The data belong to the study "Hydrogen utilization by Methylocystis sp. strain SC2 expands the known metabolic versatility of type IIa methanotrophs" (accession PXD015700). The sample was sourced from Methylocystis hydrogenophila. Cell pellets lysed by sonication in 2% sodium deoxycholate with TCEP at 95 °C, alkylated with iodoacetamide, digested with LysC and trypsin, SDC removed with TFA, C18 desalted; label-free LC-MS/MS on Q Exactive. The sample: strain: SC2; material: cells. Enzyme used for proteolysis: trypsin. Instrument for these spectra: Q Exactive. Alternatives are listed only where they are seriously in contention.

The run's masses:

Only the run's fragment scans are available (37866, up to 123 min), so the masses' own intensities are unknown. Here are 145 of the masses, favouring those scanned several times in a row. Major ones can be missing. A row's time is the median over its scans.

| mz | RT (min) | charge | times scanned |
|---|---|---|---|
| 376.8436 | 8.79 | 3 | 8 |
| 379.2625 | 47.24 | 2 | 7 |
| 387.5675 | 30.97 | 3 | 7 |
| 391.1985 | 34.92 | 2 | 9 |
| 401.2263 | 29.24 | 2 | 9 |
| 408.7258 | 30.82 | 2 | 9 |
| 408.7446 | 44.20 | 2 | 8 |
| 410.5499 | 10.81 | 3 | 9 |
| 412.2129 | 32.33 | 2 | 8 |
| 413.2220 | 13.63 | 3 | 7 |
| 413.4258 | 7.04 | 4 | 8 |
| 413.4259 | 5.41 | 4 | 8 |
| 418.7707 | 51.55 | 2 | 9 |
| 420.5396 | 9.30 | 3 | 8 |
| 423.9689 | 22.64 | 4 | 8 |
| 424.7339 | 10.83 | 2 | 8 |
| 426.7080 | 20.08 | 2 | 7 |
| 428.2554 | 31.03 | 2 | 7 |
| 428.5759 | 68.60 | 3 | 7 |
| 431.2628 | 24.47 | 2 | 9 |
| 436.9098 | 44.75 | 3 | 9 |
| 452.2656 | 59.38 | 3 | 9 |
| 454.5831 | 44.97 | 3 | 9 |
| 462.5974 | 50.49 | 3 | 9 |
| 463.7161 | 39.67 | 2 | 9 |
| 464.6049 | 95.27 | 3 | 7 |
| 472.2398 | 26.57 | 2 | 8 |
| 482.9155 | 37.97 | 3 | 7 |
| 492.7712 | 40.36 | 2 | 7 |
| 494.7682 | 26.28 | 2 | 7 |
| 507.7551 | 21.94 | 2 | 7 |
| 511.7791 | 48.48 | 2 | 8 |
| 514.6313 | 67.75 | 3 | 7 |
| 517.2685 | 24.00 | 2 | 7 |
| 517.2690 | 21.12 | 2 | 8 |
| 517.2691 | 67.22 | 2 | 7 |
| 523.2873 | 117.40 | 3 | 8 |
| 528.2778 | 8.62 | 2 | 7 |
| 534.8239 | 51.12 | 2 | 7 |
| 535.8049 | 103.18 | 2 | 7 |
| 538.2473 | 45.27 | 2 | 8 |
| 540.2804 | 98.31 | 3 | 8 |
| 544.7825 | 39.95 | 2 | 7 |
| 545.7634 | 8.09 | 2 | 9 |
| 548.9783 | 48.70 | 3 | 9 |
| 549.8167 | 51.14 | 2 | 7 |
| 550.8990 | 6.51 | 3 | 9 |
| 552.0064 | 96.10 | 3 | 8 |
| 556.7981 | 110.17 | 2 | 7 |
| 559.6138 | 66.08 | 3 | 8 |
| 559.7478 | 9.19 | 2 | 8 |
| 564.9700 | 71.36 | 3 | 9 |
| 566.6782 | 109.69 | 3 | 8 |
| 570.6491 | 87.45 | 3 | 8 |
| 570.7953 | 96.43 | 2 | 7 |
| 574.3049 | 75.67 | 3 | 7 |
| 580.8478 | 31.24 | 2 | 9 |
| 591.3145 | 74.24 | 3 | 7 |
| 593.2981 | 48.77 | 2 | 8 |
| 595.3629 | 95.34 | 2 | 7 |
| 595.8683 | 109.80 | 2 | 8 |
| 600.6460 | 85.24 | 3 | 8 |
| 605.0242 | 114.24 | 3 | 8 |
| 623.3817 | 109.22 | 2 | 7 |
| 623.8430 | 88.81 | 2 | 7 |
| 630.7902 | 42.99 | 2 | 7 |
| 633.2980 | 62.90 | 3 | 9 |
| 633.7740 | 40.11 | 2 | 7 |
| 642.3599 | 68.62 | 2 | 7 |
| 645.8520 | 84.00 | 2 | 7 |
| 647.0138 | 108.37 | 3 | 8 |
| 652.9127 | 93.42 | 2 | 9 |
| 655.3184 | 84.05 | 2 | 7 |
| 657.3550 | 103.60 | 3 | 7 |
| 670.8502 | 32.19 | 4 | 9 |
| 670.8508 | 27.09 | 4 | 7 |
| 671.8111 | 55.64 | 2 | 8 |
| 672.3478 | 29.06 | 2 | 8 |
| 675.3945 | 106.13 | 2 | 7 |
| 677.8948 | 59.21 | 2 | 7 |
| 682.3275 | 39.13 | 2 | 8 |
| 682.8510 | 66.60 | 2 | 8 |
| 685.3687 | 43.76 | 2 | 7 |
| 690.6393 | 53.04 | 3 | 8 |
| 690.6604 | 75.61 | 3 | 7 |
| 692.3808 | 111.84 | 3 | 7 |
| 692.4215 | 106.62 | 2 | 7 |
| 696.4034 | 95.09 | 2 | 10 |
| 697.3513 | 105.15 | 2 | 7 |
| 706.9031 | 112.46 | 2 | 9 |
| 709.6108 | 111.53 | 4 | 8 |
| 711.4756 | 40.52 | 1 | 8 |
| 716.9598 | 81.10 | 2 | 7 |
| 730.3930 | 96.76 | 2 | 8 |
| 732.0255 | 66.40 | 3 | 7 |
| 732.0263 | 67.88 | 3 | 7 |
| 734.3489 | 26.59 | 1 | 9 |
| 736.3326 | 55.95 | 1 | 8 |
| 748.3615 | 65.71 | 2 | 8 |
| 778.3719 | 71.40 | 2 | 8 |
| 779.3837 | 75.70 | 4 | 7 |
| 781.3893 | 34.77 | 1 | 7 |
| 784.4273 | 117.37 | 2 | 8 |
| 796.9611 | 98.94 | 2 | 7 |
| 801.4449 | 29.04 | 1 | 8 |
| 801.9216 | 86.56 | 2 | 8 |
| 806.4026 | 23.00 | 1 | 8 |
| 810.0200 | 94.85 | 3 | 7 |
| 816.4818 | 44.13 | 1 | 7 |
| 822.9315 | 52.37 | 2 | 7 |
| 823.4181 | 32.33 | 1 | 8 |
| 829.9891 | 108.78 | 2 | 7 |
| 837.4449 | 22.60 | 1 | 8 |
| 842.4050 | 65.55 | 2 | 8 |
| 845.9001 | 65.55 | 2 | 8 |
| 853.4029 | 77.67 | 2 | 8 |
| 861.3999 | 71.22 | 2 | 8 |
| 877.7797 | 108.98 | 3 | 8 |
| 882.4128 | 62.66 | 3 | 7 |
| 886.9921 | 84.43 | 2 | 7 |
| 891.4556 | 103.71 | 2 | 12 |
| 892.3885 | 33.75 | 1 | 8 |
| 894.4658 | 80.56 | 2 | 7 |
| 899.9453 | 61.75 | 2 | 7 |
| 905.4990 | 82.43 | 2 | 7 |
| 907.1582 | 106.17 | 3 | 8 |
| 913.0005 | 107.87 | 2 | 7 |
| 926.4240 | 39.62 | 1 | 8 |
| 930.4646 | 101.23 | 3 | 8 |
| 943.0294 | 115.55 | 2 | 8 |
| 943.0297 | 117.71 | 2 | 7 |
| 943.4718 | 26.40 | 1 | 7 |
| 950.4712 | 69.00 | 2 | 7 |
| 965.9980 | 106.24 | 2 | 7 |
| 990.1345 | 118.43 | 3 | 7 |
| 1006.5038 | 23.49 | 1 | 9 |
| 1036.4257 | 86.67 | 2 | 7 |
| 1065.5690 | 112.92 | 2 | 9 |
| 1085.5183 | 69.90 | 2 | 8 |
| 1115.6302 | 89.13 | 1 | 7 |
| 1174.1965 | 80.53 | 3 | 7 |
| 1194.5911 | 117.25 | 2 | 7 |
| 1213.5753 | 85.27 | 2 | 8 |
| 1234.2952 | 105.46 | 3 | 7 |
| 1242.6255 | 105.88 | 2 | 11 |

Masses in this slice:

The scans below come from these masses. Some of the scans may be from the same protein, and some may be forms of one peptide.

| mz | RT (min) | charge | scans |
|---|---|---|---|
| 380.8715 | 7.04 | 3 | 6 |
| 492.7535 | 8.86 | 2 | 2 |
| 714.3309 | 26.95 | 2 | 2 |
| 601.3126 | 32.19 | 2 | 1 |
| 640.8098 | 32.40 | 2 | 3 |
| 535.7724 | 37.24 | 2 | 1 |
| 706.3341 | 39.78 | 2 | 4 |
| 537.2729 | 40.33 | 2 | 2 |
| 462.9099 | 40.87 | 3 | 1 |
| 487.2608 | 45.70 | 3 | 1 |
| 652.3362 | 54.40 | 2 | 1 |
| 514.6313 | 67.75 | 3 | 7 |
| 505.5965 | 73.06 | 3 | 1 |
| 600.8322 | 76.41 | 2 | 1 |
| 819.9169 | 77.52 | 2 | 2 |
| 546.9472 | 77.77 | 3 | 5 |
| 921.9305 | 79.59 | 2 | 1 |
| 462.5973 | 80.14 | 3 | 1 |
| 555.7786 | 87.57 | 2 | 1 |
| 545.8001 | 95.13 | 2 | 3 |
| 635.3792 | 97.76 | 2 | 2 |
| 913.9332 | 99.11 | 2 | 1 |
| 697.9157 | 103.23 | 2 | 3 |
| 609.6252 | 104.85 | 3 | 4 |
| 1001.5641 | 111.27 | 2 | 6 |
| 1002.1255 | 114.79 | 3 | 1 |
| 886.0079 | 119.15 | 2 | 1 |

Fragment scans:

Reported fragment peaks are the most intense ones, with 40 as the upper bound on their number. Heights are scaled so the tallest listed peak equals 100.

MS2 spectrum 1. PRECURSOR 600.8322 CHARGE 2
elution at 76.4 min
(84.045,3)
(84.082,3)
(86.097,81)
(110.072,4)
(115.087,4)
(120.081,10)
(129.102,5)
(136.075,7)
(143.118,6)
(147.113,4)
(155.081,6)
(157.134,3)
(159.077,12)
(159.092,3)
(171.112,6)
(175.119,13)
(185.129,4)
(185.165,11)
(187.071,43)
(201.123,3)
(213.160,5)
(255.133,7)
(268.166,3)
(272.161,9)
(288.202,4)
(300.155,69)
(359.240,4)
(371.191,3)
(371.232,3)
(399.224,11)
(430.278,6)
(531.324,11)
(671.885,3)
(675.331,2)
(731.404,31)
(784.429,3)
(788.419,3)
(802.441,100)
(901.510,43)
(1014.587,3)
Annotation:
175.12	y1
288.20	y2
359.24	y3
430.28	y4
531.32	y5
731.40	y7
802.44	y8
901.51	y9
1014.59	y10
187.07	b2
300.16	b3
399.22	b4
784.43	y8-H2O
159.08	a2
272.16	a3
143.12	int(VA-CO)
157.13	int(AL-CO)
171.11	int(VA)
185.13	int(AL)
185.17	int(LV-CO)
213.16	int(LV)
371.19	int(VAEA)
84.05	immonium E-H2O
86.10	immonium L/I
Top candidate: DALVAEATAALR - near certain, 99%
From: Polyprenyl synthetase family protein (F7D13_05945, A0ABX6EHI2, Methylocystis rosea)

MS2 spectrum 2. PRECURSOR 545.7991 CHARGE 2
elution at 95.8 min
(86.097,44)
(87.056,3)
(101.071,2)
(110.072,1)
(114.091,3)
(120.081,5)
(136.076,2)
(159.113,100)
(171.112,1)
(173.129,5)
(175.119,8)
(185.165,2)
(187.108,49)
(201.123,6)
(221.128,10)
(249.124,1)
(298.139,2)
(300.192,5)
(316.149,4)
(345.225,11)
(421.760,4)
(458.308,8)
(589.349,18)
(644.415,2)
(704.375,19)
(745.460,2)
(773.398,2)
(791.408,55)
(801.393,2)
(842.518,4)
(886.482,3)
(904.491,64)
Annotation:
175.12	y1
345.23	y3
458.31	y4
589.35	y5
704.38	y6
791.41	y7
904.49	y8
187.11	b2
300.19	b3
773.40	y7-H2O
886.48	y8-H2O
159.11	a2
171.11	int(LG)
173.13	int(LS-CO)
201.12	int(LS)
298.14	int(LSD-H2O)
316.15	int(LSD)
86.10	immonium L/I
Top candidate: SVLSDMLGLR - near certain, 99%
From: YfhO family protein (F7D13_11210, A0ABX6EK74, Methylocystis rosea)

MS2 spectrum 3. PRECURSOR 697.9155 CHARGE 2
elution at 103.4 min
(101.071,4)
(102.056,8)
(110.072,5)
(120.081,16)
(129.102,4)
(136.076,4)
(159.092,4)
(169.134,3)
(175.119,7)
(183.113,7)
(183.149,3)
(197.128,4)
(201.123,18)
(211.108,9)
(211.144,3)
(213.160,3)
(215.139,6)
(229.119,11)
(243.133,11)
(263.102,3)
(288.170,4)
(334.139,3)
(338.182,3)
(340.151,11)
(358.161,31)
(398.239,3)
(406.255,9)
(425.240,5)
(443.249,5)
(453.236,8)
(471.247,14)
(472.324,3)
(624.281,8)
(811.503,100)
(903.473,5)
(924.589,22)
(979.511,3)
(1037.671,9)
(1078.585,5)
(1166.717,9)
Annotation:
175.12	y1
472.32	y4
811.50	y7
406.26	y7++
924.59	y8
1037.67	y9
1166.72	y10
229.12	b2
358.16	b3
471.25	b4
211.11	b2-H2O
340.15	b3-H2O
453.24	b4-H2O
102.06	a1
201.12	a2
443.25	a4
183.15	int(IP-CO)
211.14	int(IP)
215.14	int(EI-CO)
243.13	int(EI)
Top candidate: EVEIIPLEVVVR - near certain, 99%
From: Phosphoribosylaminoimidazole-succinocarboxamide synthase (purC, A0A3G8M972, Methylocystis rosea)

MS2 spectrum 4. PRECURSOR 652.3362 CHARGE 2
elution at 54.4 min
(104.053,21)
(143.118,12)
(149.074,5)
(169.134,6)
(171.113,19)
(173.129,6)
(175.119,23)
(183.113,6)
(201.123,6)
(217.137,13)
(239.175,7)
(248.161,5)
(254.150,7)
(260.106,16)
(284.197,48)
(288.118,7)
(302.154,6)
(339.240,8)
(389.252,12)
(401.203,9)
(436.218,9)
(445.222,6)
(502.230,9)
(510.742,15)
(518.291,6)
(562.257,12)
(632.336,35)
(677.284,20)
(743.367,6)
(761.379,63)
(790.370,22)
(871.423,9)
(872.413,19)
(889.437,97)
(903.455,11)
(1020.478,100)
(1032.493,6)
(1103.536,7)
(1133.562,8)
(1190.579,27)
Annotation:
175.12	y1
389.25	y3
518.29	y4
632.34	y5
761.38	y6
889.44	y7
445.22	y7++
1020.48	y8
510.74	y8++
1133.56	y9
1190.58	y10
171.11	b2
284.20	b3
743.37	y6-H2O
871.42	y7-H2O
872.41	y7-NH3
436.22	y7-H2O++
502.23	y8-NH3++
143.12	a2
260.11	int(MQ)
302.15	int(GIM)
104.05	immonium M
Top candidate: LGIMQENETIR - near certain, 99%
From: Phosphoribosylaminoimidazole-succinocarboxamide synthase (purC, A0A3G8M972, Methylocystis rosea)

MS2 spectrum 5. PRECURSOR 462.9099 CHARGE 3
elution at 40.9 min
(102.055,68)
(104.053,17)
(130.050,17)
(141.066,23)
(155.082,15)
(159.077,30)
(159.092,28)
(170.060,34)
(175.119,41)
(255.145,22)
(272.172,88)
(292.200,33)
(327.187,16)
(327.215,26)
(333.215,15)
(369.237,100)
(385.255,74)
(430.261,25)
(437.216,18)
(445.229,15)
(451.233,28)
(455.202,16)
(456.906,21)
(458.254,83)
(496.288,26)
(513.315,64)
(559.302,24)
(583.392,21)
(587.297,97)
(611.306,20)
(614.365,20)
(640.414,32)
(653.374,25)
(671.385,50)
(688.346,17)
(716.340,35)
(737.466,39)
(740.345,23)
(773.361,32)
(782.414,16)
Annotation:
175.12	y1
272.17	y2
385.26	y3
513.32	y4
614.37	y5
671.39	y6
327.22	b3
458.25	b4
587.30	b5
716.34	b6
773.36	b7
255.15	y2-NH3
496.29	y4-NH3
653.37	y6-H2O
327.19	y6-H2O++
782.41	y7-H2O
430.26	a4
559.30	a5
688.35	a6
456.91	parent-H2O+++
141.07	int(GT-H2O)
159.08	int(GT)
102.06	immonium E
104.05	immonium M
Top candidate: RLGMEEGTQLPR - near certain, 99%
From: Phosphoribosylaminoimidazole-succinocarboxamide synthase (purC, A0A3G8M972, Methylocystis rosea)

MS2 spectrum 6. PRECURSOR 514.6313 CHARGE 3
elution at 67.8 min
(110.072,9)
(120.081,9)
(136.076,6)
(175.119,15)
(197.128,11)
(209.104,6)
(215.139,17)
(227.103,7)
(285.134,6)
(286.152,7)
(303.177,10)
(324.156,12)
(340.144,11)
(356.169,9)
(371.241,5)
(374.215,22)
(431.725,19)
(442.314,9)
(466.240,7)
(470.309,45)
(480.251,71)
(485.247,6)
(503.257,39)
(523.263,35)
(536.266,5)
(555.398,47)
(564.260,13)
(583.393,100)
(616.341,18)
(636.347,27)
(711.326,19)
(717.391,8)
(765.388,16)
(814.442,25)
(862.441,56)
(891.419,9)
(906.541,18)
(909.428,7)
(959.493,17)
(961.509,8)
Annotation:
175.12	y1
303.18	y3
466.24	y4
523.26	y5
636.35	y6
765.39	y7
862.44	y8
431.73	y8++
959.49	y9
480.25	y9++
371.24	b3
470.31	b4
583.39	b5
906.54	b8
286.15	y3-NH3
442.31	a4
555.40	a5
197.13	int(TL-H2O)
215.14	int(TL)
227.10	int(PE)
324.16	int(PPE)
136.08	immonium Y
Top candidate: RTLVIPPELGYGAR - near certain, 99%
From: Peptidyl-prolyl cis-trans isomerase (F7D13_08795, A0ABX6EHS9, Methylocystis rosea)

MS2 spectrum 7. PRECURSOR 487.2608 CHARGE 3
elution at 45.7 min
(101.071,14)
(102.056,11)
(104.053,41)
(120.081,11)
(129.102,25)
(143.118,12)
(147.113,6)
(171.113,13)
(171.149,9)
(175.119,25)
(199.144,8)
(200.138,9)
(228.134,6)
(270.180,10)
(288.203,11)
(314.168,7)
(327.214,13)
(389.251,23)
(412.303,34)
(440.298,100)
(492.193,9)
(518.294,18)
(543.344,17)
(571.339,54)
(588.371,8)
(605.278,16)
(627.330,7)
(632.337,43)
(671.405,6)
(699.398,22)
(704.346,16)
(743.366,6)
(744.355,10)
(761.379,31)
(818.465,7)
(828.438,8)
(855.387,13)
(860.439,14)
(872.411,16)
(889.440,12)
Against scan 4, the neutral mass is about 156.10 Da heavier. The peaks in common include scan 4's y1, y3, y4, y5, y6 and y7. Moved by the same mass: scan 4's b2 to 327.21 (b3 here), b3 to 440.30 (b4 here).
Annotation:
175.12	y1
288.20	y2
389.25	y3
518.29	y4
632.34	y5
761.38	y6
889.44	y7
327.21	b3
440.30	b4
571.34	b5
699.40	b6
828.44	b7
743.37	y6-H2O
744.36	y6-NH3
872.41	y7-NH3
412.30	a4
543.34	a5
671.41	a6
143.12	int(LG-CO)
171.11	int(LG)
101.07	immonium Q
102.06	immonium E
104.05	immonium M
Top candidate: RLGIMQENETIR - near certain, 99%
From: Phosphoribosylaminoimidazole-succinocarboxamide synthase (purC, A0A3G8M972, Methylocystis rosea)

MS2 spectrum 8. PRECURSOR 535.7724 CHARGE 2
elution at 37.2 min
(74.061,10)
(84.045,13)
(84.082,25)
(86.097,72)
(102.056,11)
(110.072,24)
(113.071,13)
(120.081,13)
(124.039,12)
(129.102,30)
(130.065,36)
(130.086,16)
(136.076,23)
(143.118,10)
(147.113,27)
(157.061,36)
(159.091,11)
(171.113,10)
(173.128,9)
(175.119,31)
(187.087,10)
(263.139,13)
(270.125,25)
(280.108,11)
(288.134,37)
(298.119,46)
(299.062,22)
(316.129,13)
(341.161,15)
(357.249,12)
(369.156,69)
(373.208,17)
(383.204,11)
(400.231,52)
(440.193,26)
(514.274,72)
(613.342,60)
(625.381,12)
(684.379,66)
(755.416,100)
Annotation:
175.12	y1
400.23	y3
514.27	y4
613.34	y5
684.38	y6
755.42	y7
316.13	b2
383.20	y3-NH3
298.12	b2-H2O
369.16	b3-H2O
440.19	b4-H2O
102.06	a1
288.13	a2
143.12	int(AV-CO)
171.11	int(AV)
84.05	immonium E-H2O
159.09	immonium W
Top candidate: EWAAVNPQR - near certain, 99%
From: a variant or close relative of methylmalonate-semialdehyde dehydrogenase (CoA acylating) (F7D13_12890, A0ABX6EJC6, Methylocystis rosea)

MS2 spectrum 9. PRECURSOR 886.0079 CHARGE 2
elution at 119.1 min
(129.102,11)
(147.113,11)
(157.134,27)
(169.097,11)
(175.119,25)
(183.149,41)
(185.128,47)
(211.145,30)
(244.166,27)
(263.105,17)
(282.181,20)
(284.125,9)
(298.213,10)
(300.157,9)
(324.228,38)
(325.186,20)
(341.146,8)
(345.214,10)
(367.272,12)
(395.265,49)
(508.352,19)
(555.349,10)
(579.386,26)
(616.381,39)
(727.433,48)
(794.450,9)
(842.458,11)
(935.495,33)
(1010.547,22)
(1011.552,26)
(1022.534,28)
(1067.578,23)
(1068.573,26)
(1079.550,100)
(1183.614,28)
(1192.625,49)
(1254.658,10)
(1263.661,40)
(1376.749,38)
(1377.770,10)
Annotation:
175.12	y1
616.38	y6
935.50	y9
1022.53	y10
1079.55	y11
1192.63	y12
1263.66	y13
1376.75	y14
185.13	b2
282.18	b3
395.27	b4
508.35	b5
579.39	b6
157.13	a2
367.27	a4
169.10	int(AP)
183.15	int(PI-CO)
211.15	int(PI)
298.21	int(ILA)
324.23	int(PIL)
Top candidate: IAPILALGSGFDGLLTGR - near certain, 99%
From: ABC transporter ATP-binding protein (F7D13_14410, A0ABX6EK23, Methylocystis rosea)

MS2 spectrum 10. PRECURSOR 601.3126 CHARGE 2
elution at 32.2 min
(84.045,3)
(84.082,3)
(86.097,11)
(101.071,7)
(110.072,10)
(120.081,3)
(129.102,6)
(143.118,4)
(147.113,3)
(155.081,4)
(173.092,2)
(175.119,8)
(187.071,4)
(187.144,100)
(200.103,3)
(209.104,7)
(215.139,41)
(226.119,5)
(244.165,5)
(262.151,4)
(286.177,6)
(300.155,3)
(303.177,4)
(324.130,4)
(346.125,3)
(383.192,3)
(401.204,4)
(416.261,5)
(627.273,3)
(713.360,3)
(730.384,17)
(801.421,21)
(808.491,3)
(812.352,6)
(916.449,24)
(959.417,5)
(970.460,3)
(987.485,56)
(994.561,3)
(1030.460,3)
Annotation:
175.12	y1
303.18	y2
416.26	y3
730.38	y6
801.42	y7
916.45	y8
987.49	y9
215.14	b2
286.18	b3
401.20	b4
713.36	y6-NH3
970.46	y9-NH3
383.19	b4-H2O
187.14	a2
187.07	int(AD)
200.10	int(AQ)
300.16	int(LAD)
84.05	immonium E-H2O
86.10	immonium L/I
101.07	immonium Q
Top candidate: TLADAQGEIQR - near certain, 99%
From: a variant or close relative of methylmalonate-semialdehyde dehydrogenase (CoA acylating) (F7D13_12890, A0ABX6EJC6, Methylocystis rosea)

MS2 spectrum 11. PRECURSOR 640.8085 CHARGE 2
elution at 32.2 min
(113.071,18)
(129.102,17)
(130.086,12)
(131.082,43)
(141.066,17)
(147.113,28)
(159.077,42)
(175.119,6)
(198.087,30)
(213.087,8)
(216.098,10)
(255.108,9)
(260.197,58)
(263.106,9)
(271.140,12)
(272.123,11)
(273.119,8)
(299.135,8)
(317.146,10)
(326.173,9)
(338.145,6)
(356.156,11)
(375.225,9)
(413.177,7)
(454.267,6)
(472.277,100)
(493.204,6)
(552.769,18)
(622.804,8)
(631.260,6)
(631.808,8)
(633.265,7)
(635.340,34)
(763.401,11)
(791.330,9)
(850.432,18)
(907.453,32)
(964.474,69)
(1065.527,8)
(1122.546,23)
Annotation:
147.11	y1
260.20	y2
375.23	y3
472.28	y4
635.34	y5
763.40	y6
850.43	y7
907.45	y8
964.47	y9
1065.53	y10
1122.55	y11
159.08	b2
216.10	b3
317.15	b4
129.10	y1-H2O
130.09	y1-NH3
454.27	y4-H2O
552.77	y11-H2O++
141.07	b2-H2O
198.09	b3-H2O
299.14	b4-H2O
356.16	b5-H2O
413.18	b6-H2O
791.33	b9-H2O
131.08	a2
631.81	parent-H2O++
213.09	int(PD)
255.11	int(GSQ-H2O)
273.12	int(GSQ)
326.17	int(PDL)
Top candidate: GTGTGGSQYPDLK - near certain, 99%
From: Peptidyl-prolyl cis-trans isomerase (F7D13_15630, A0ABX6EN91, Methylocystis rosea)

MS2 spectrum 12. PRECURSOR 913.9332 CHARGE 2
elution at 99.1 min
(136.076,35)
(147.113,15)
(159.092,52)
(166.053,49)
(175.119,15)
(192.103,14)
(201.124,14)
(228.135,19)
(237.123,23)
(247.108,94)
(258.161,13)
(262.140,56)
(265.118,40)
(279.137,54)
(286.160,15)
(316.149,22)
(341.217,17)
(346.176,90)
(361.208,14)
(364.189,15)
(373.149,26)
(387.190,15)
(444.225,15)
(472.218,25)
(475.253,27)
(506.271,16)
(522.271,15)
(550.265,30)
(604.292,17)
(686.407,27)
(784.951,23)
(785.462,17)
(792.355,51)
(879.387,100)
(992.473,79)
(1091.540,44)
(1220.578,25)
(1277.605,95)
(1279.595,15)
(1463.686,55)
Annotation:
147.11	y1
262.14	y2
361.21	y3
475.25	y4
604.29	y5
792.36	y7
879.39	y8
992.47	y9
1091.54	y10
1220.58	y11
1277.61	y12
1463.69	y13
265.12	b2
364.19	b3
550.27	b4
247.11	b2-H2O
346.18	b3-H2O
237.12	a2
522.27	a4
201.12	int(TV)
373.15	int(WGE)
444.23	int(TVWG)
472.22	int(VWGE)
136.08	immonium Y
159.09	immonium W
Top candidate: YTVWGEVISGMENVDK - near certain, 99%
From: Peptidyl-prolyl cis-trans isomerase (F7D13_15630, A0ABX6EN91, Methylocystis rosea)

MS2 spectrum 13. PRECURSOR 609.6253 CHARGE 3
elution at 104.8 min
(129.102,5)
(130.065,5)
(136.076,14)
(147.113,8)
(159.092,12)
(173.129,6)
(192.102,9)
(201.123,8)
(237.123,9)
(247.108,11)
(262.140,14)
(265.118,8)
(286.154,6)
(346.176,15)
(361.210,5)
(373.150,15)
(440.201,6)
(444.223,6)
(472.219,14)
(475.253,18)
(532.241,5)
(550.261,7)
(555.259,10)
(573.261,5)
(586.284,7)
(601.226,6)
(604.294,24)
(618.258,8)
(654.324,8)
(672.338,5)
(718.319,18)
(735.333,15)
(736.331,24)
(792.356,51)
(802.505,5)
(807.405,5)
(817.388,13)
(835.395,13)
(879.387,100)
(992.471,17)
The same neutral mass as scan 12, at another charge, but 6 min later. Recurring here: scan 12's y1, y2, y3, y4, y5, y7, y8 and y9.
Annotation:
147.11	y1
262.14	y2
361.21	y3
475.25	y4
604.29	y5
735.33	y6
792.36	y7
879.39	y8
440.20	y8++
992.47	y9
265.12	b2
550.26	b4
736.33	b6
835.40	b7
129.10	y1-H2O
586.28	y5-H2O
247.11	b2-H2O
346.18	b3-H2O
718.32	b6-H2O
817.39	b7-H2O
237.12	a2
807.41	a7
173.13	int(TV-CO)
201.12	int(TV)
286.15	int(VW)
373.15	int(WGE)
444.22	int(TVWG)
472.22	int(VWGE)
136.08	immonium Y
159.09	immonium W
Top candidate: YTVWGEVISGMENVDK - near certain, 99%
From: Peptidyl-prolyl cis-trans isomerase (F7D13_15630, A0ABX6EN91, Methylocystis rosea)

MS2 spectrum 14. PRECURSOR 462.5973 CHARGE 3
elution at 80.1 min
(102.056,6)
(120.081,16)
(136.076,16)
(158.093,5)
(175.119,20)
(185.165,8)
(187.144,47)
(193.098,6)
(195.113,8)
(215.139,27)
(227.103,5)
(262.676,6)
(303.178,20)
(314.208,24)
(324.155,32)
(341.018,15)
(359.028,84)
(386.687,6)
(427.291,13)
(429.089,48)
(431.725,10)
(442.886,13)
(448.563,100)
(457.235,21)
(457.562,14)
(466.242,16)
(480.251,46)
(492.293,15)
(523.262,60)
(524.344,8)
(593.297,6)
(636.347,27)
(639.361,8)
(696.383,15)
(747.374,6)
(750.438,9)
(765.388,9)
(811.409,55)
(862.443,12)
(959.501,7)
Compared with scan 6, this peptide measures about 156.10 Da lighter. Recurring here: that scan's y4, y5, y6, y7, y8, y8++, y9 and y9++. Shifted by that mass: scan 6's b3 to 215.14 (b2 here), b4 to 314.21 (b3 here), b5 to 427.29 (b4 here), b8 to 750.44 (b7 here).
Annotation:
175.12	y1
303.18	y3
466.24	y4
523.26	y5
636.35	y6
765.39	y7
862.44	y8
431.73	y8++
959.50	y9
480.25	y9++
215.14	b2
314.21	b3
427.29	b4
524.34	b5
750.44	b7
158.09	y1-NH3
747.37	y7-H2O
187.14	a2
195.11	int(PP)
227.10	int(PE)
324.16	int(PPE)
102.06	immonium E
136.08	immonium Y
Top candidate: TLVIPPELGYGAR - near certain, 99%
From: Peptidyl-prolyl cis-trans isomerase (F7D13_08795, A0ABX6EHS9, Methylocystis rosea)

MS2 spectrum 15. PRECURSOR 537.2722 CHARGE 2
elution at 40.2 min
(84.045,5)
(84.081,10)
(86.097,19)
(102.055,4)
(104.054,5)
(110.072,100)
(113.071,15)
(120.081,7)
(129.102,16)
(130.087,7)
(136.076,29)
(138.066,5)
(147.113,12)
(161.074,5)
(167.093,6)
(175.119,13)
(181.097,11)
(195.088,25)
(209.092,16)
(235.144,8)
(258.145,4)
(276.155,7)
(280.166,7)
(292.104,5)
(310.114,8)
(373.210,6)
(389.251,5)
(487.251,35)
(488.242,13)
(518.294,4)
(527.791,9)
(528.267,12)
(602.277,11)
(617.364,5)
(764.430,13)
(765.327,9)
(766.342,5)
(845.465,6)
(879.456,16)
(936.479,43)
Annotation:
175.12	y1
389.25	y3
518.29	y4
617.36	y5
764.43	y6
879.46	y7
936.48	y8
195.09	b2
310.11	b3
292.10	b3-H2O
167.09	a2
528.27	parent-H2O++
84.05	immonium E-H2O
86.10	immonium L/I
102.06	immonium E
110.07	immonium H
120.08	immonium F
Top candidate: HGDFVELTR - near certain, 99%
From: YfhO family protein (F7D13_11210, A0ABX6EK74, Methylocystis rosea)

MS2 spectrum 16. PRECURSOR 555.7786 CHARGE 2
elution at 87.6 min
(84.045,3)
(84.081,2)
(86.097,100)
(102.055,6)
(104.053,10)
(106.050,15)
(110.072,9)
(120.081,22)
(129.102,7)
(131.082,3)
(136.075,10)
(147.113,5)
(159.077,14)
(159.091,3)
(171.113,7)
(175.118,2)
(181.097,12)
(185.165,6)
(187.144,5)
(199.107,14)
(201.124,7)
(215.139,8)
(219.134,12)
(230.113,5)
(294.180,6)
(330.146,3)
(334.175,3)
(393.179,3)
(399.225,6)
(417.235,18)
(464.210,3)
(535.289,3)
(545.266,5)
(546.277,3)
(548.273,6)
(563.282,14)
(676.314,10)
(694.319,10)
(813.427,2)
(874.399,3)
Annotation:
106.05	y1
219.13	y2
417.24	y4
548.27	y5
159.08	b2
230.11	b3
464.21	b5
563.28	b6
694.32	b7
201.12	y2-H2O
399.23	y4-H2O
545.27	b6-H2O
676.31	b7-H2O
131.08	a2
535.29	a6
171.11	int(PT-CO)
181.10	int(PT-H2O)
187.14	int(TL-CO)
199.11	int(PT)
215.14	int(TL)
330.15	int(MPT)
334.18	int(SFV)
86.10	immonium L/I
104.05	immonium M
120.08	immonium F
Top candidate: TGASFVMPTLS - near certain, 99%
From: methylmalonate-semialdehyde dehydrogenase (CoA acylating) (F7D13_12890, A0ABX6EJC6, Methylocystis rosea)

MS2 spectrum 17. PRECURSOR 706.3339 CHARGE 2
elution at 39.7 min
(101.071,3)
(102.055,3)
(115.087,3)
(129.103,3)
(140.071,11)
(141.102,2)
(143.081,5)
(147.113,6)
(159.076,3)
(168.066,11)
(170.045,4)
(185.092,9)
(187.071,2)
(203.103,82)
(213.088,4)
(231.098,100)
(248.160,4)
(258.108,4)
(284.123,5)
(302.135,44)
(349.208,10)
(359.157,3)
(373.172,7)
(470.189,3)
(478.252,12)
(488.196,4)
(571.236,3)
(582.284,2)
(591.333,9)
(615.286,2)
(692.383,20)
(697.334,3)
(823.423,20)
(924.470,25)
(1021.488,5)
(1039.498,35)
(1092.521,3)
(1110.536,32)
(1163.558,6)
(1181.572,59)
Annotation:
147.11	y1
248.16	y2
349.21	y3
478.25	y4
591.33	y5
692.38	y6
823.42	y7
924.47	y8
1039.50	y9
1110.54	y10
1181.57	y11
231.10	b2
302.14	b3
373.17	b4
488.20	b5
129.10	y1-H2O
1021.49	y9-H2O
1092.52	y10-H2O
1163.56	y11-H2O
582.28	y11-H2O++
213.09	b2-H2O
284.12	b3-H2O
470.19	b5-H2O
571.24	b6-H2O
203.10	a2
697.33	parent-H2O++
115.09	int(AA-CO)
143.08	int(AA)
159.08	int(AD-CO)
187.07	int(AD)
258.11	int(AAD)
359.16	int(AADT)
102.06	immonium E
Top candidate: TEAADTMTLETTK - near certain, 99%
From: Peptidyl-prolyl cis-trans isomerase (F7D13_15630, A0ABX6EN91, Methylocystis rosea)

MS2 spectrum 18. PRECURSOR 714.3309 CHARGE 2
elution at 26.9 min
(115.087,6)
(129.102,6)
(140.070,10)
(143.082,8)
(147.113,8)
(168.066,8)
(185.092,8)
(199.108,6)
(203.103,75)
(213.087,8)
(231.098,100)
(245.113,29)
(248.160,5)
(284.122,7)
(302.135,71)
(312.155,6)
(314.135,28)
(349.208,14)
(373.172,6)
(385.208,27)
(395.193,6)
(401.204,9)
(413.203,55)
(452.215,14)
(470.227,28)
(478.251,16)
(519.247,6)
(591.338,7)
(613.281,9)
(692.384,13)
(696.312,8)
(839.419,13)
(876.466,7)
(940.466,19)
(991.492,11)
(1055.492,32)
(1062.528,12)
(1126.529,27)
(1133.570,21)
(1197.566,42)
Relative to scan 17, this peptide measures about 15.99 Da heavier. Recurring here: scan 17's b3, b4, y1, y2, y3, y4, y5 and y6. Shifted by that mass: scan 17's y7 to 839.42, y8 to 940.47, y9 to 1055.49, y10 to 1126.53, y11 to 1197.57.
Annotation:
147.11	y1
248.16	y2
349.21	y3
478.25	y4
591.34	y5
692.38	y6
839.42	y7
940.47	y8
1055.49	y9
1126.53	y10
1197.57	y11
231.10	b2
302.14	b3
373.17	b4
129.10	y1-H2O
876.47	y8-CH4SO
991.49	y9-CH4SO
519.25	y9-H2O++
1062.53	y10-CH4SO
1133.57	y11-CH4SO
213.09	b2-H2O
284.12	b3-H2O
203.10	a2
115.09	int(AA-CO)
143.08	int(AA)
Top candidate: TEAADTM[Oxidation]TLETTK - near certain, 99%
From: Peptidyl-prolyl cis-trans isomerase (F7D13_15630, A0ABX6EN91, Methylocystis rosea)

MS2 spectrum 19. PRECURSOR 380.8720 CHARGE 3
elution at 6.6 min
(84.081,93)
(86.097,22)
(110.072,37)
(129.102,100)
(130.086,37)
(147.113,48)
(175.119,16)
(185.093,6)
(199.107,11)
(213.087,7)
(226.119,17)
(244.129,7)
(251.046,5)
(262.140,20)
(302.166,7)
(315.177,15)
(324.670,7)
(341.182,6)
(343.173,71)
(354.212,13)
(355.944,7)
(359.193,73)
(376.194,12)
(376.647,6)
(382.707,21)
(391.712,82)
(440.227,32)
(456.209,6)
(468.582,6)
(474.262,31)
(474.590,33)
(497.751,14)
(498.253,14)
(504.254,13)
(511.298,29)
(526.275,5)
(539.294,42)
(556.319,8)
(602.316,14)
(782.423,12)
Annotation:
147.11	y1
262.14	y2
359.19	y3
602.32	y5
343.17	b3
440.23	b4
539.29	b5
782.42	b7
391.71	b7++
497.75	b9++
129.10	y1-H2O
130.09	y1-NH3
244.13	y2-H2O
341.18	y3-H2O
456.21	y4-H2O
382.71	b7-H2O++
315.18	a3
511.30	a5
185.09	int(DP-CO)
213.09	int(DP)
84.08	immonium K-NH3
498.25	b9++ iso1
Top candidate: RGEPVKDPDK - near certain, 99%
From: Peptidyl-prolyl cis-trans isomerase (F7D13_15630, A0ABX6EN91, Methylocystis rosea)

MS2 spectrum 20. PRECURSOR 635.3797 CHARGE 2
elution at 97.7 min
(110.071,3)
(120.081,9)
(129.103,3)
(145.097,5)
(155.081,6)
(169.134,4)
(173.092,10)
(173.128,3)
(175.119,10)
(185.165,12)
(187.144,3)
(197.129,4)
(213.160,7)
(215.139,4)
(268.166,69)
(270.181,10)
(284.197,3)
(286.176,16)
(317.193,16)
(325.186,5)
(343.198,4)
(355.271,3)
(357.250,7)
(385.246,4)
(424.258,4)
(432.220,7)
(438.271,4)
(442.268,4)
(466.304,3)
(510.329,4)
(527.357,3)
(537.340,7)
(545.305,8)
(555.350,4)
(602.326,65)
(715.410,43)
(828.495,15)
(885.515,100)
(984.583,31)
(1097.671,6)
Annotation:
175.12	y1
317.19	y3
432.22	y4
545.31	y5
602.33	y6
715.41	y7
828.50	y8
885.52	y9
984.58	y10
1097.67	y11
173.09	b2
286.18	b3
385.25	b4
442.27	b5
555.35	b6
155.08	b2-H2O
268.17	b3-H2O
424.26	b5-H2O
537.34	b6-H2O
145.10	a2
357.25	a4
527.36	a6
185.17	int(LV-CO)
187.14	int(TL-CO)
197.13	int(TL-H2O)
213.16	int(LV)
215.14	int(TL)
270.18	int(LVG)
284.20	int(GLL)
Top candidate: ATLVGLLGLDAAR - near certain, 99%
From: Polyprenyl synthetase family protein (F7D13_05945, A0ABX6EHI2, Methylocystis rosea)

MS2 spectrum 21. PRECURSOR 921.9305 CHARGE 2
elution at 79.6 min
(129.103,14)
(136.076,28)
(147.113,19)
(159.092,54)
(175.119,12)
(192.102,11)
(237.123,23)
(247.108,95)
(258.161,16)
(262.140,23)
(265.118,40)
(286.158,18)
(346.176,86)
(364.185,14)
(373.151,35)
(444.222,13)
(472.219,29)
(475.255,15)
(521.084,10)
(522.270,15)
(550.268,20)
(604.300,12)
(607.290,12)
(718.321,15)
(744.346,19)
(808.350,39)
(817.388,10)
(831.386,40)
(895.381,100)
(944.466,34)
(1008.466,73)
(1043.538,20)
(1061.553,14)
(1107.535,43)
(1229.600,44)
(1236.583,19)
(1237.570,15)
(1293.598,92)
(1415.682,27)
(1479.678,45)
Against scan 13, this peptide measures about 15.99 Da heavier. The peaks in common include that scan's b2, b4, y1, y2, y4 and y5. Shifted by that mass: scan 13's y7 to 808.35, y8 to 895.38, y9 to 1008.47.
Annotation:
147.11	y1
262.14	y2
475.26	y4
604.30	y5
808.35	y7
895.38	y8
1008.47	y9
1107.54	y10
1236.58	y11
1293.60	y12
1479.68	y13
265.12	b2
364.19	b3
550.27	b4
607.29	b5
129.10	y1-H2O
831.39	y8-CH4SO
944.47	y9-CH4SO
1043.54	y10-CH4SO
1229.60	y12-CH4SO
1415.68	y13-CH4SO
247.11	b2-H2O
346.18	b3-H2O
718.32	b6-H2O
817.39	b7-H2O
237.12	a2
522.27	a4
373.15	int(WGE)
444.22	int(TVWG)
472.22	int(VWGE)
136.08	immonium Y
159.09	immonium W
Top candidate: YTVWGEVISGM[Oxidation]ENVDK - near certain, 99%
From: Peptidyl-prolyl cis-trans isomerase (F7D13_15630, A0ABX6EN91, Methylocystis rosea)

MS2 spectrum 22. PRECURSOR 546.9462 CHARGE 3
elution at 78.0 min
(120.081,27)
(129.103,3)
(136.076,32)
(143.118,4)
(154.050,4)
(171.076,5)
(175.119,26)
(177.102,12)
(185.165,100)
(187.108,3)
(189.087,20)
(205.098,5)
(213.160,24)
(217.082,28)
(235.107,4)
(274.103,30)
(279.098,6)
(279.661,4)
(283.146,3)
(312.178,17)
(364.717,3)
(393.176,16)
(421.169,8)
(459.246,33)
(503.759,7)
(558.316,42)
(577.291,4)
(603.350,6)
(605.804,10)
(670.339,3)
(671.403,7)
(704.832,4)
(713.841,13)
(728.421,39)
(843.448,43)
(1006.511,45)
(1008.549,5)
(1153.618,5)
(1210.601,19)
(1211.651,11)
Annotation:
175.12	y1
312.18	y2
459.25	y3
558.32	y4
279.66	y4++
671.40	y5
728.42	y6
364.72	y6++
843.45	y7
1006.51	y8
503.76	y8++
577.29	y9++
1210.60	y10
605.80	y10++
713.84	y12++
213.16	b2
704.83	y12-H2O++
185.17	a2
177.10	int(GF-CO)
187.11	int(VS)
189.09	int(SE-CO)
205.10	int(GF)
217.08	int(SE)
274.10	int(SEG)
279.10	int(YD)
421.17	int(SEGF)
120.08	immonium F
136.08	immonium Y
Top candidate: LVSEGFYDGIVFHR - near certain, 99%
From: Peptidyl-prolyl cis-trans isomerase (F7D13_15630, A0ABX6EN91, Methylocystis rosea)

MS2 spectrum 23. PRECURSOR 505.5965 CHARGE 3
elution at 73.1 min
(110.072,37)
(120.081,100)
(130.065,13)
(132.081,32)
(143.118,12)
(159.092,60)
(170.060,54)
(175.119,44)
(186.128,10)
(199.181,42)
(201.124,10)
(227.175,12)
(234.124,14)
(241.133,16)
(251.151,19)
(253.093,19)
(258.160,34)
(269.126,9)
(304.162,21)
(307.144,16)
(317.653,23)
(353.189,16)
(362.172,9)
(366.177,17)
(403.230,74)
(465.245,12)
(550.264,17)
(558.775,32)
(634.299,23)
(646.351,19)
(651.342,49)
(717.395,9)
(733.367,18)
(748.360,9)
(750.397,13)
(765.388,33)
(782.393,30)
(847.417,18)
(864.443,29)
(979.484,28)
Annotation:
175.12	y1
304.16	y2
403.23	y3
651.34	y5
765.39	y6
979.48	y8
558.78	y9++
750.40	b6
864.44	b7
748.36	y6-NH3
550.26	y9-NH3++
847.42	b7-NH3
258.16	a2
201.12	int(TV)
251.15	int(LH)
253.09	int(HD)
366.18	int(LHD)
465.25	int(VLHD)
110.07	immonium H
120.08	immonium F
159.09	immonium W
Top candidate: WVLHDVNFTVER - near certain, 99%
From: ABC transporter ATP-binding protein (F7D13_14410, A0ABX6EK23, Methylocystis rosea)

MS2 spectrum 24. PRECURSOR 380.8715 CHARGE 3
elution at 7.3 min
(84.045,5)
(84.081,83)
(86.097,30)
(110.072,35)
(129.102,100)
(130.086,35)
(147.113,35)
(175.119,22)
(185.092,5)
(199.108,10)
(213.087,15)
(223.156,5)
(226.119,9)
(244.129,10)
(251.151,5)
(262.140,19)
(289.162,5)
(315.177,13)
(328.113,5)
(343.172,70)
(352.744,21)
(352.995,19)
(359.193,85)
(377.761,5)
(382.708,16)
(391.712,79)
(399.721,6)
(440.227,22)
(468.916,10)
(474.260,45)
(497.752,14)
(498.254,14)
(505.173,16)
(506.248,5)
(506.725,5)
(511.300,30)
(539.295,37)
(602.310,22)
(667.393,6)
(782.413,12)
The same precursor as scan 19. Recurring here: scan 19's b5, b7, b7++, b9++, y1, y2, y3 and y5.
Annotation:
147.11	y1
262.14	y2
359.19	y3
602.31	y5
399.72	y7++
343.17	b3
440.23	b4
539.30	b5
667.39	b6
782.41	b7
391.71	b7++
497.75	b9++
129.10	y1-H2O
130.09	y1-NH3
244.13	y2-H2O
382.71	b7-H2O++
315.18	a3
511.30	a5
185.09	int(DP-CO)
213.09	int(DP)
328.11	int(DPD)
84.05	immonium E-H2O
84.08	immonium K-NH3
498.25	b9++ iso1
Top candidate: RGEPVKDPDK - near certain, 99%
From: Peptidyl-prolyl cis-trans isomerase (F7D13_15630, A0ABX6EN91, Methylocystis rosea)

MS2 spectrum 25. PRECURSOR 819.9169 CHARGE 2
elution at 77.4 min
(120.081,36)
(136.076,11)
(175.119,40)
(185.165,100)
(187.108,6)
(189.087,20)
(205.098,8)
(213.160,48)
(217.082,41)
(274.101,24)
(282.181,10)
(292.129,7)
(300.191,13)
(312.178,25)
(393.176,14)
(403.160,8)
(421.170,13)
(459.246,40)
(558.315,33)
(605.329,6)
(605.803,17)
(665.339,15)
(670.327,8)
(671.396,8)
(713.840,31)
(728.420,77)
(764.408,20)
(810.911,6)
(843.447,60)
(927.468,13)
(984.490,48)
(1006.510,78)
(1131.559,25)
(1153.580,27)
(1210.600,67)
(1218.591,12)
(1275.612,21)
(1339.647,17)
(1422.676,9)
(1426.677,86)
The same neutral mass as scan 22, in a different charge state. Shared peaks include scan 22's y4, y5, y6, y7, y8, y10, y10++ and y12++.
Annotation:
175.12	y1
312.18	y2
459.25	y3
558.32	y4
671.40	y5
728.42	y6
843.45	y7
1006.51	y8
1153.58	y9
1210.60	y10
605.80	y10++
1339.65	y11
670.33	y11++
1426.68	y12
713.84	y12++
213.16	b2
300.19	b3
282.18	b3-H2O
185.17	a2
810.91	parent-H2O++
187.11	int(VS)
189.09	int(SE-CO)
205.10	int(GF)
217.08	int(SE)
421.17	int(SEGF)
120.08	immonium F
136.08	immonium Y
Top candidate: LVSEGFYDGIVFHR - near certain, 99%
From: Peptidyl-prolyl cis-trans isomerase (F7D13_15630, A0ABX6EN91, Methylocystis rosea)

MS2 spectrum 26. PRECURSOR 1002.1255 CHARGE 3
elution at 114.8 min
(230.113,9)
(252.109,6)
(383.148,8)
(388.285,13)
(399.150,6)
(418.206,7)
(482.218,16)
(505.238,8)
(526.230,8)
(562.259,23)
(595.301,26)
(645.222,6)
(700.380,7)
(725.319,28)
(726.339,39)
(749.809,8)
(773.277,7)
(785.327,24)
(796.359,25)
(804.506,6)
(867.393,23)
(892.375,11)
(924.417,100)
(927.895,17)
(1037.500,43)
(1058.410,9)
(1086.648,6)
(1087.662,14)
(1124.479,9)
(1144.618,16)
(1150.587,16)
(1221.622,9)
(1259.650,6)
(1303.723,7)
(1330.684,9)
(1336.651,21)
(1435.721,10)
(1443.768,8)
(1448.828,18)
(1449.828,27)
Annotation:
418.21	y4
505.24	y5
562.26	y6
725.32	y7
796.36	y8
867.39	y9
924.42	y10
1037.50	y11
1150.59	y12
1221.62	y13
1336.65	y14
1435.72	y15
252.11	b2
383.15	b3
482.22	b4
595.30	b5
726.34	b6
1124.48	b10
749.81	b13++
785.33	b14++
892.38	b16++
927.90	b17++
399.15	int(PDAD)
645.22	int(PDADMD)
Top candidate: NHMVIMPDADMDQAVDALIGAAYGSGGER - near certain, 99%
From: methylmalonate-semialdehyde dehydrogenase (CoA acylating) (F7D13_12890, A0ABX6EJC6, Methylocystis rosea)

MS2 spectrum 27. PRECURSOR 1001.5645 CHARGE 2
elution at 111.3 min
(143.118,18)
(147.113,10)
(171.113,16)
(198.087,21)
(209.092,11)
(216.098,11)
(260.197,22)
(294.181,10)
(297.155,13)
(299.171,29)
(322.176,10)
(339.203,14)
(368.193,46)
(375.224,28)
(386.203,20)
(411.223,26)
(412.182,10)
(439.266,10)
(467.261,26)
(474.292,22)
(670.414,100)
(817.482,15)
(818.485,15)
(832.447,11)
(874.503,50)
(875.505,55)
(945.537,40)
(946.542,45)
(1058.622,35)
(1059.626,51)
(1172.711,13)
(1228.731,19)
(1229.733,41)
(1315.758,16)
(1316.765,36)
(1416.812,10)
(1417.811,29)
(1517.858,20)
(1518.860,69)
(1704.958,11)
Annotation: -
Top candidate: not identified

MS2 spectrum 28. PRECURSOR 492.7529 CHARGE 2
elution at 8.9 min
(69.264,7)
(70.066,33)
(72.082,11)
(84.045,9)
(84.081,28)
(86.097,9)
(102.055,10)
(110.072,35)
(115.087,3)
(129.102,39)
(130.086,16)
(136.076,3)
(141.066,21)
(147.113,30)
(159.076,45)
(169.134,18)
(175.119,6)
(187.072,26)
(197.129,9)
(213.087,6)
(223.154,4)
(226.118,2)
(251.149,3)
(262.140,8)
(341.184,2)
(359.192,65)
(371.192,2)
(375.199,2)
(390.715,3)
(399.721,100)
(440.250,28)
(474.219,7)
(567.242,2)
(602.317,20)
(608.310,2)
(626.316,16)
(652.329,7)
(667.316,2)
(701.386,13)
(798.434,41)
Relative to scan 24, the neutral mass is about 156.10 Da lighter. Recurring here: scan 24's y1, y2, y3, y5 and y7++. Shifted by that mass: scan 24's b3 to 187.07 (b2 here), b7 to 626.32 (b6 here).
Annotation:
147.11	y1
262.14	y2
359.19	y3
474.22	y4
602.32	y5
701.39	y6
798.43	y7
399.72	y7++
187.07	b2
626.32	b6
129.10	y1-H2O
130.09	y1-NH3
341.18	y3-H2O
390.72	y7-H2O++
159.08	a2
169.13	int(PV-CO)
197.13	int(PV)
213.09	int(DP)
440.25	int(PVKD)
652.33	int(PVKDPD)
70.07	immonium P
72.08	immonium V
84.05	immonium E-H2O
84.08	immonium K-NH3
102.06	immonium E
Top candidate: GEPVKDPDK - near certain, 99%
From: Peptidyl-prolyl cis-trans isomerase (F7D13_15630, A0ABX6EN91, Methylocystis rosea)

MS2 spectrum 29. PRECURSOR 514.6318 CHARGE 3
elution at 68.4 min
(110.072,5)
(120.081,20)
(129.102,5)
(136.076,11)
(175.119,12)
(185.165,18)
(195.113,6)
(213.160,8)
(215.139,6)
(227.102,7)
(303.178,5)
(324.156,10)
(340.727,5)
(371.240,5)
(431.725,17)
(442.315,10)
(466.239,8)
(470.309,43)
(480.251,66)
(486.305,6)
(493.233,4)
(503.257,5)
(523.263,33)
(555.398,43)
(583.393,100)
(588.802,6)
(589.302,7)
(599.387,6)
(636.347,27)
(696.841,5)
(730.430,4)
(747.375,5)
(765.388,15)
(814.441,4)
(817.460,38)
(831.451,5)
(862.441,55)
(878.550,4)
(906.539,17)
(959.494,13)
Same precursor as scan 6. The peaks in common include that scan's y4, y5, y6, y7, y8, y8++, y9 and y9++.
Annotation:
175.12	y1
303.18	y3
466.24	y4
523.26	y5
636.35	y6
765.39	y7
862.44	y8
431.73	y8++
959.49	y9
480.25	y9++
371.24	b3
470.31	b4
583.39	b5
340.73	b6++
906.54	b8
747.38	y7-H2O
442.32	a4
555.40	a5
878.55	a8
185.17	int(LV-CO)
195.11	int(PP)
213.16	int(LV)
215.14	int(TL)
227.10	int(PE)
324.16	int(PPE)
136.08	immonium Y
Top candidate: RTLVIPPELGYGAR - near certain, 99%
From: Peptidyl-prolyl cis-trans isomerase (F7D13_08795, A0ABX6EHS9, Methylocystis rosea)

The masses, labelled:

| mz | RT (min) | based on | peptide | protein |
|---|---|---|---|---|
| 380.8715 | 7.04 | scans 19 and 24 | RGEPVKDPDK | Peptidyl-prolyl cis-trans isomerase (A0ABX6EN91) |
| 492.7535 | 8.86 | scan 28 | GEPVKDPDK | Peptidyl-prolyl cis-trans isomerase (A0ABX6EN91) |
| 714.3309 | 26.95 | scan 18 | TEAADTM[Oxidation]TLETTK | Peptidyl-prolyl cis-trans isomerase (A0ABX6EN91) |
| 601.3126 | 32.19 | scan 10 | TLADAQGEIQR | a variant or close relative of methylmalonate-semialdehyde dehydrogenase (CoA acylating) (A0ABX6EJC6) |
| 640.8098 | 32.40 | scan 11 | GTGTGGSQYPDLK | Peptidyl-prolyl cis-trans isomerase (A0ABX6EN91) |
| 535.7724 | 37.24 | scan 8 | EWAAVNPQR | a variant or close relative of methylmalonate-semialdehyde dehydrogenase (CoA acylating) (A0ABX6EJC6) |
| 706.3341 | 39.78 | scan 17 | TEAADTMTLETTK | Peptidyl-prolyl cis-trans isomerase (A0ABX6EN91) |
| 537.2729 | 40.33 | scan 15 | HGDFVELTR | YfhO family protein (A0ABX6EK74) |
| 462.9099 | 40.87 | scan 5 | RLGMEEGTQLPR | purC |
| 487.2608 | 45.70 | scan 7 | RLGIMQENETIR | purC |
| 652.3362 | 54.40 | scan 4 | LGIMQENETIR | purC |
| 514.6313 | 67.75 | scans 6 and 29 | RTLVIPPELGYGAR | Peptidyl-prolyl cis-trans isomerase (A0ABX6EHS9) |
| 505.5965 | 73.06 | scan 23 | WVLHDVNFTVER | ABC transporter ATP-binding protein (A0ABX6EK23) |
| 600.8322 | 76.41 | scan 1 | DALVAEATAALR | Polyprenyl synthetase family protein (A0ABX6EHI2) |
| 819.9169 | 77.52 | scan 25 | LVSEGFYDGIVFHR | Peptidyl-prolyl cis-trans isomerase (A0ABX6EN91) |
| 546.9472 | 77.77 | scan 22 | LVSEGFYDGIVFHR | Peptidyl-prolyl cis-trans isomerase (A0ABX6EN91) |
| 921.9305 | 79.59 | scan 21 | YTVWGEVISGM[Oxidation]ENVDK | Peptidyl-prolyl cis-trans isomerase (A0ABX6EN91) |
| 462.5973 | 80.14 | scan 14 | TLVIPPELGYGAR | Peptidyl-prolyl cis-trans isomerase (A0ABX6EHS9) |
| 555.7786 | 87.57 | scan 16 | TGASFVMPTLS | methylmalonate-semialdehyde dehydrogenase (CoA acylating) (A0ABX6EJC6) |
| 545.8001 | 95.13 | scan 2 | SVLSDMLGLR | YfhO family protein (A0ABX6EK74) |
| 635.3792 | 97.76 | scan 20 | ATLVGLLGLDAAR | Polyprenyl synthetase family protein (A0ABX6EHI2) |
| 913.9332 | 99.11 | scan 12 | YTVWGEVISGMENVDK | Peptidyl-prolyl cis-trans isomerase (A0ABX6EN91) |
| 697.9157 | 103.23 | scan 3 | EVEIIPLEVVVR | purC |
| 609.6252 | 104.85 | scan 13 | YTVWGEVISGMENVDK | Peptidyl-prolyl cis-trans isomerase (A0ABX6EN91) |
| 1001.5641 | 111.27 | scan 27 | no label | - |
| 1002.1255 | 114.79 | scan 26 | NHMVIMPDADMDQAVDALIGAAYGSGGER | methylmalonate-semialdehyde dehydrogenase (CoA acylating) (A0ABX6EJC6) |
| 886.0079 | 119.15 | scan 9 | IAPILALGSGFDGLLTGR | ABC transporter ATP-binding protein (A0ABX6EK23) |

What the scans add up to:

- Scans 1 and 20: 2 peptides of Polyprenyl synthetase family protein (F7D13_05945, A0ABX6EHI2, Methylocystis rosea). These scans cover residues 260-272 and 276-287 of its 310 residues.
- Scans 2 and 15: 2 peptides of YfhO family protein (F7D13_11210, A0ABX6EK74, Methylocystis rosea). These scans cover residues 581-590 and 607-615 of its 762 residues.
- Scans 3, 4, 5 and 7: 4 peptides of Phosphoribosylaminoimidazole-succinocarboxamide synthase (purC, A0A3G8M972, Methylocystis rosea). These scans cover residues 93-104, 114-125 and 245-256 of its 264 residues.
- Scans 6, 14 and 29: 2 peptides of Peptidyl-prolyl cis-trans isomerase (F7D13_08795, A0ABX6EHS9, Methylocystis rosea). These scans cover residues 110-123 of its 145 residues.
- Scans 8, 10, 16 and 26: 4 peptides of methylmalonate-semialdehyde dehydrogenase (CoA acylating) (F7D13_12890, A0ABX6EJC6, Methylocystis rosea) or of its close relatives.
- Scans 9 and 23: 2 peptides of ABC transporter ATP-binding protein (F7D13_14410, A0ABX6EK23, Methylocystis rosea). These scans cover residues 42-53 and 91-108 of its 253 residues.
- Scans 11, 12, 13, 17, 18, 19, 21, 22, 24, 25 and 28: 6 peptides of Peptidyl-prolyl cis-trans isomerase (F7D13_15630, A0ABX6EN91, Methylocystis rosea). These scans cover residues 2-14, 36-49, 63-75, 117-132 and 135-144 of its 151 residues.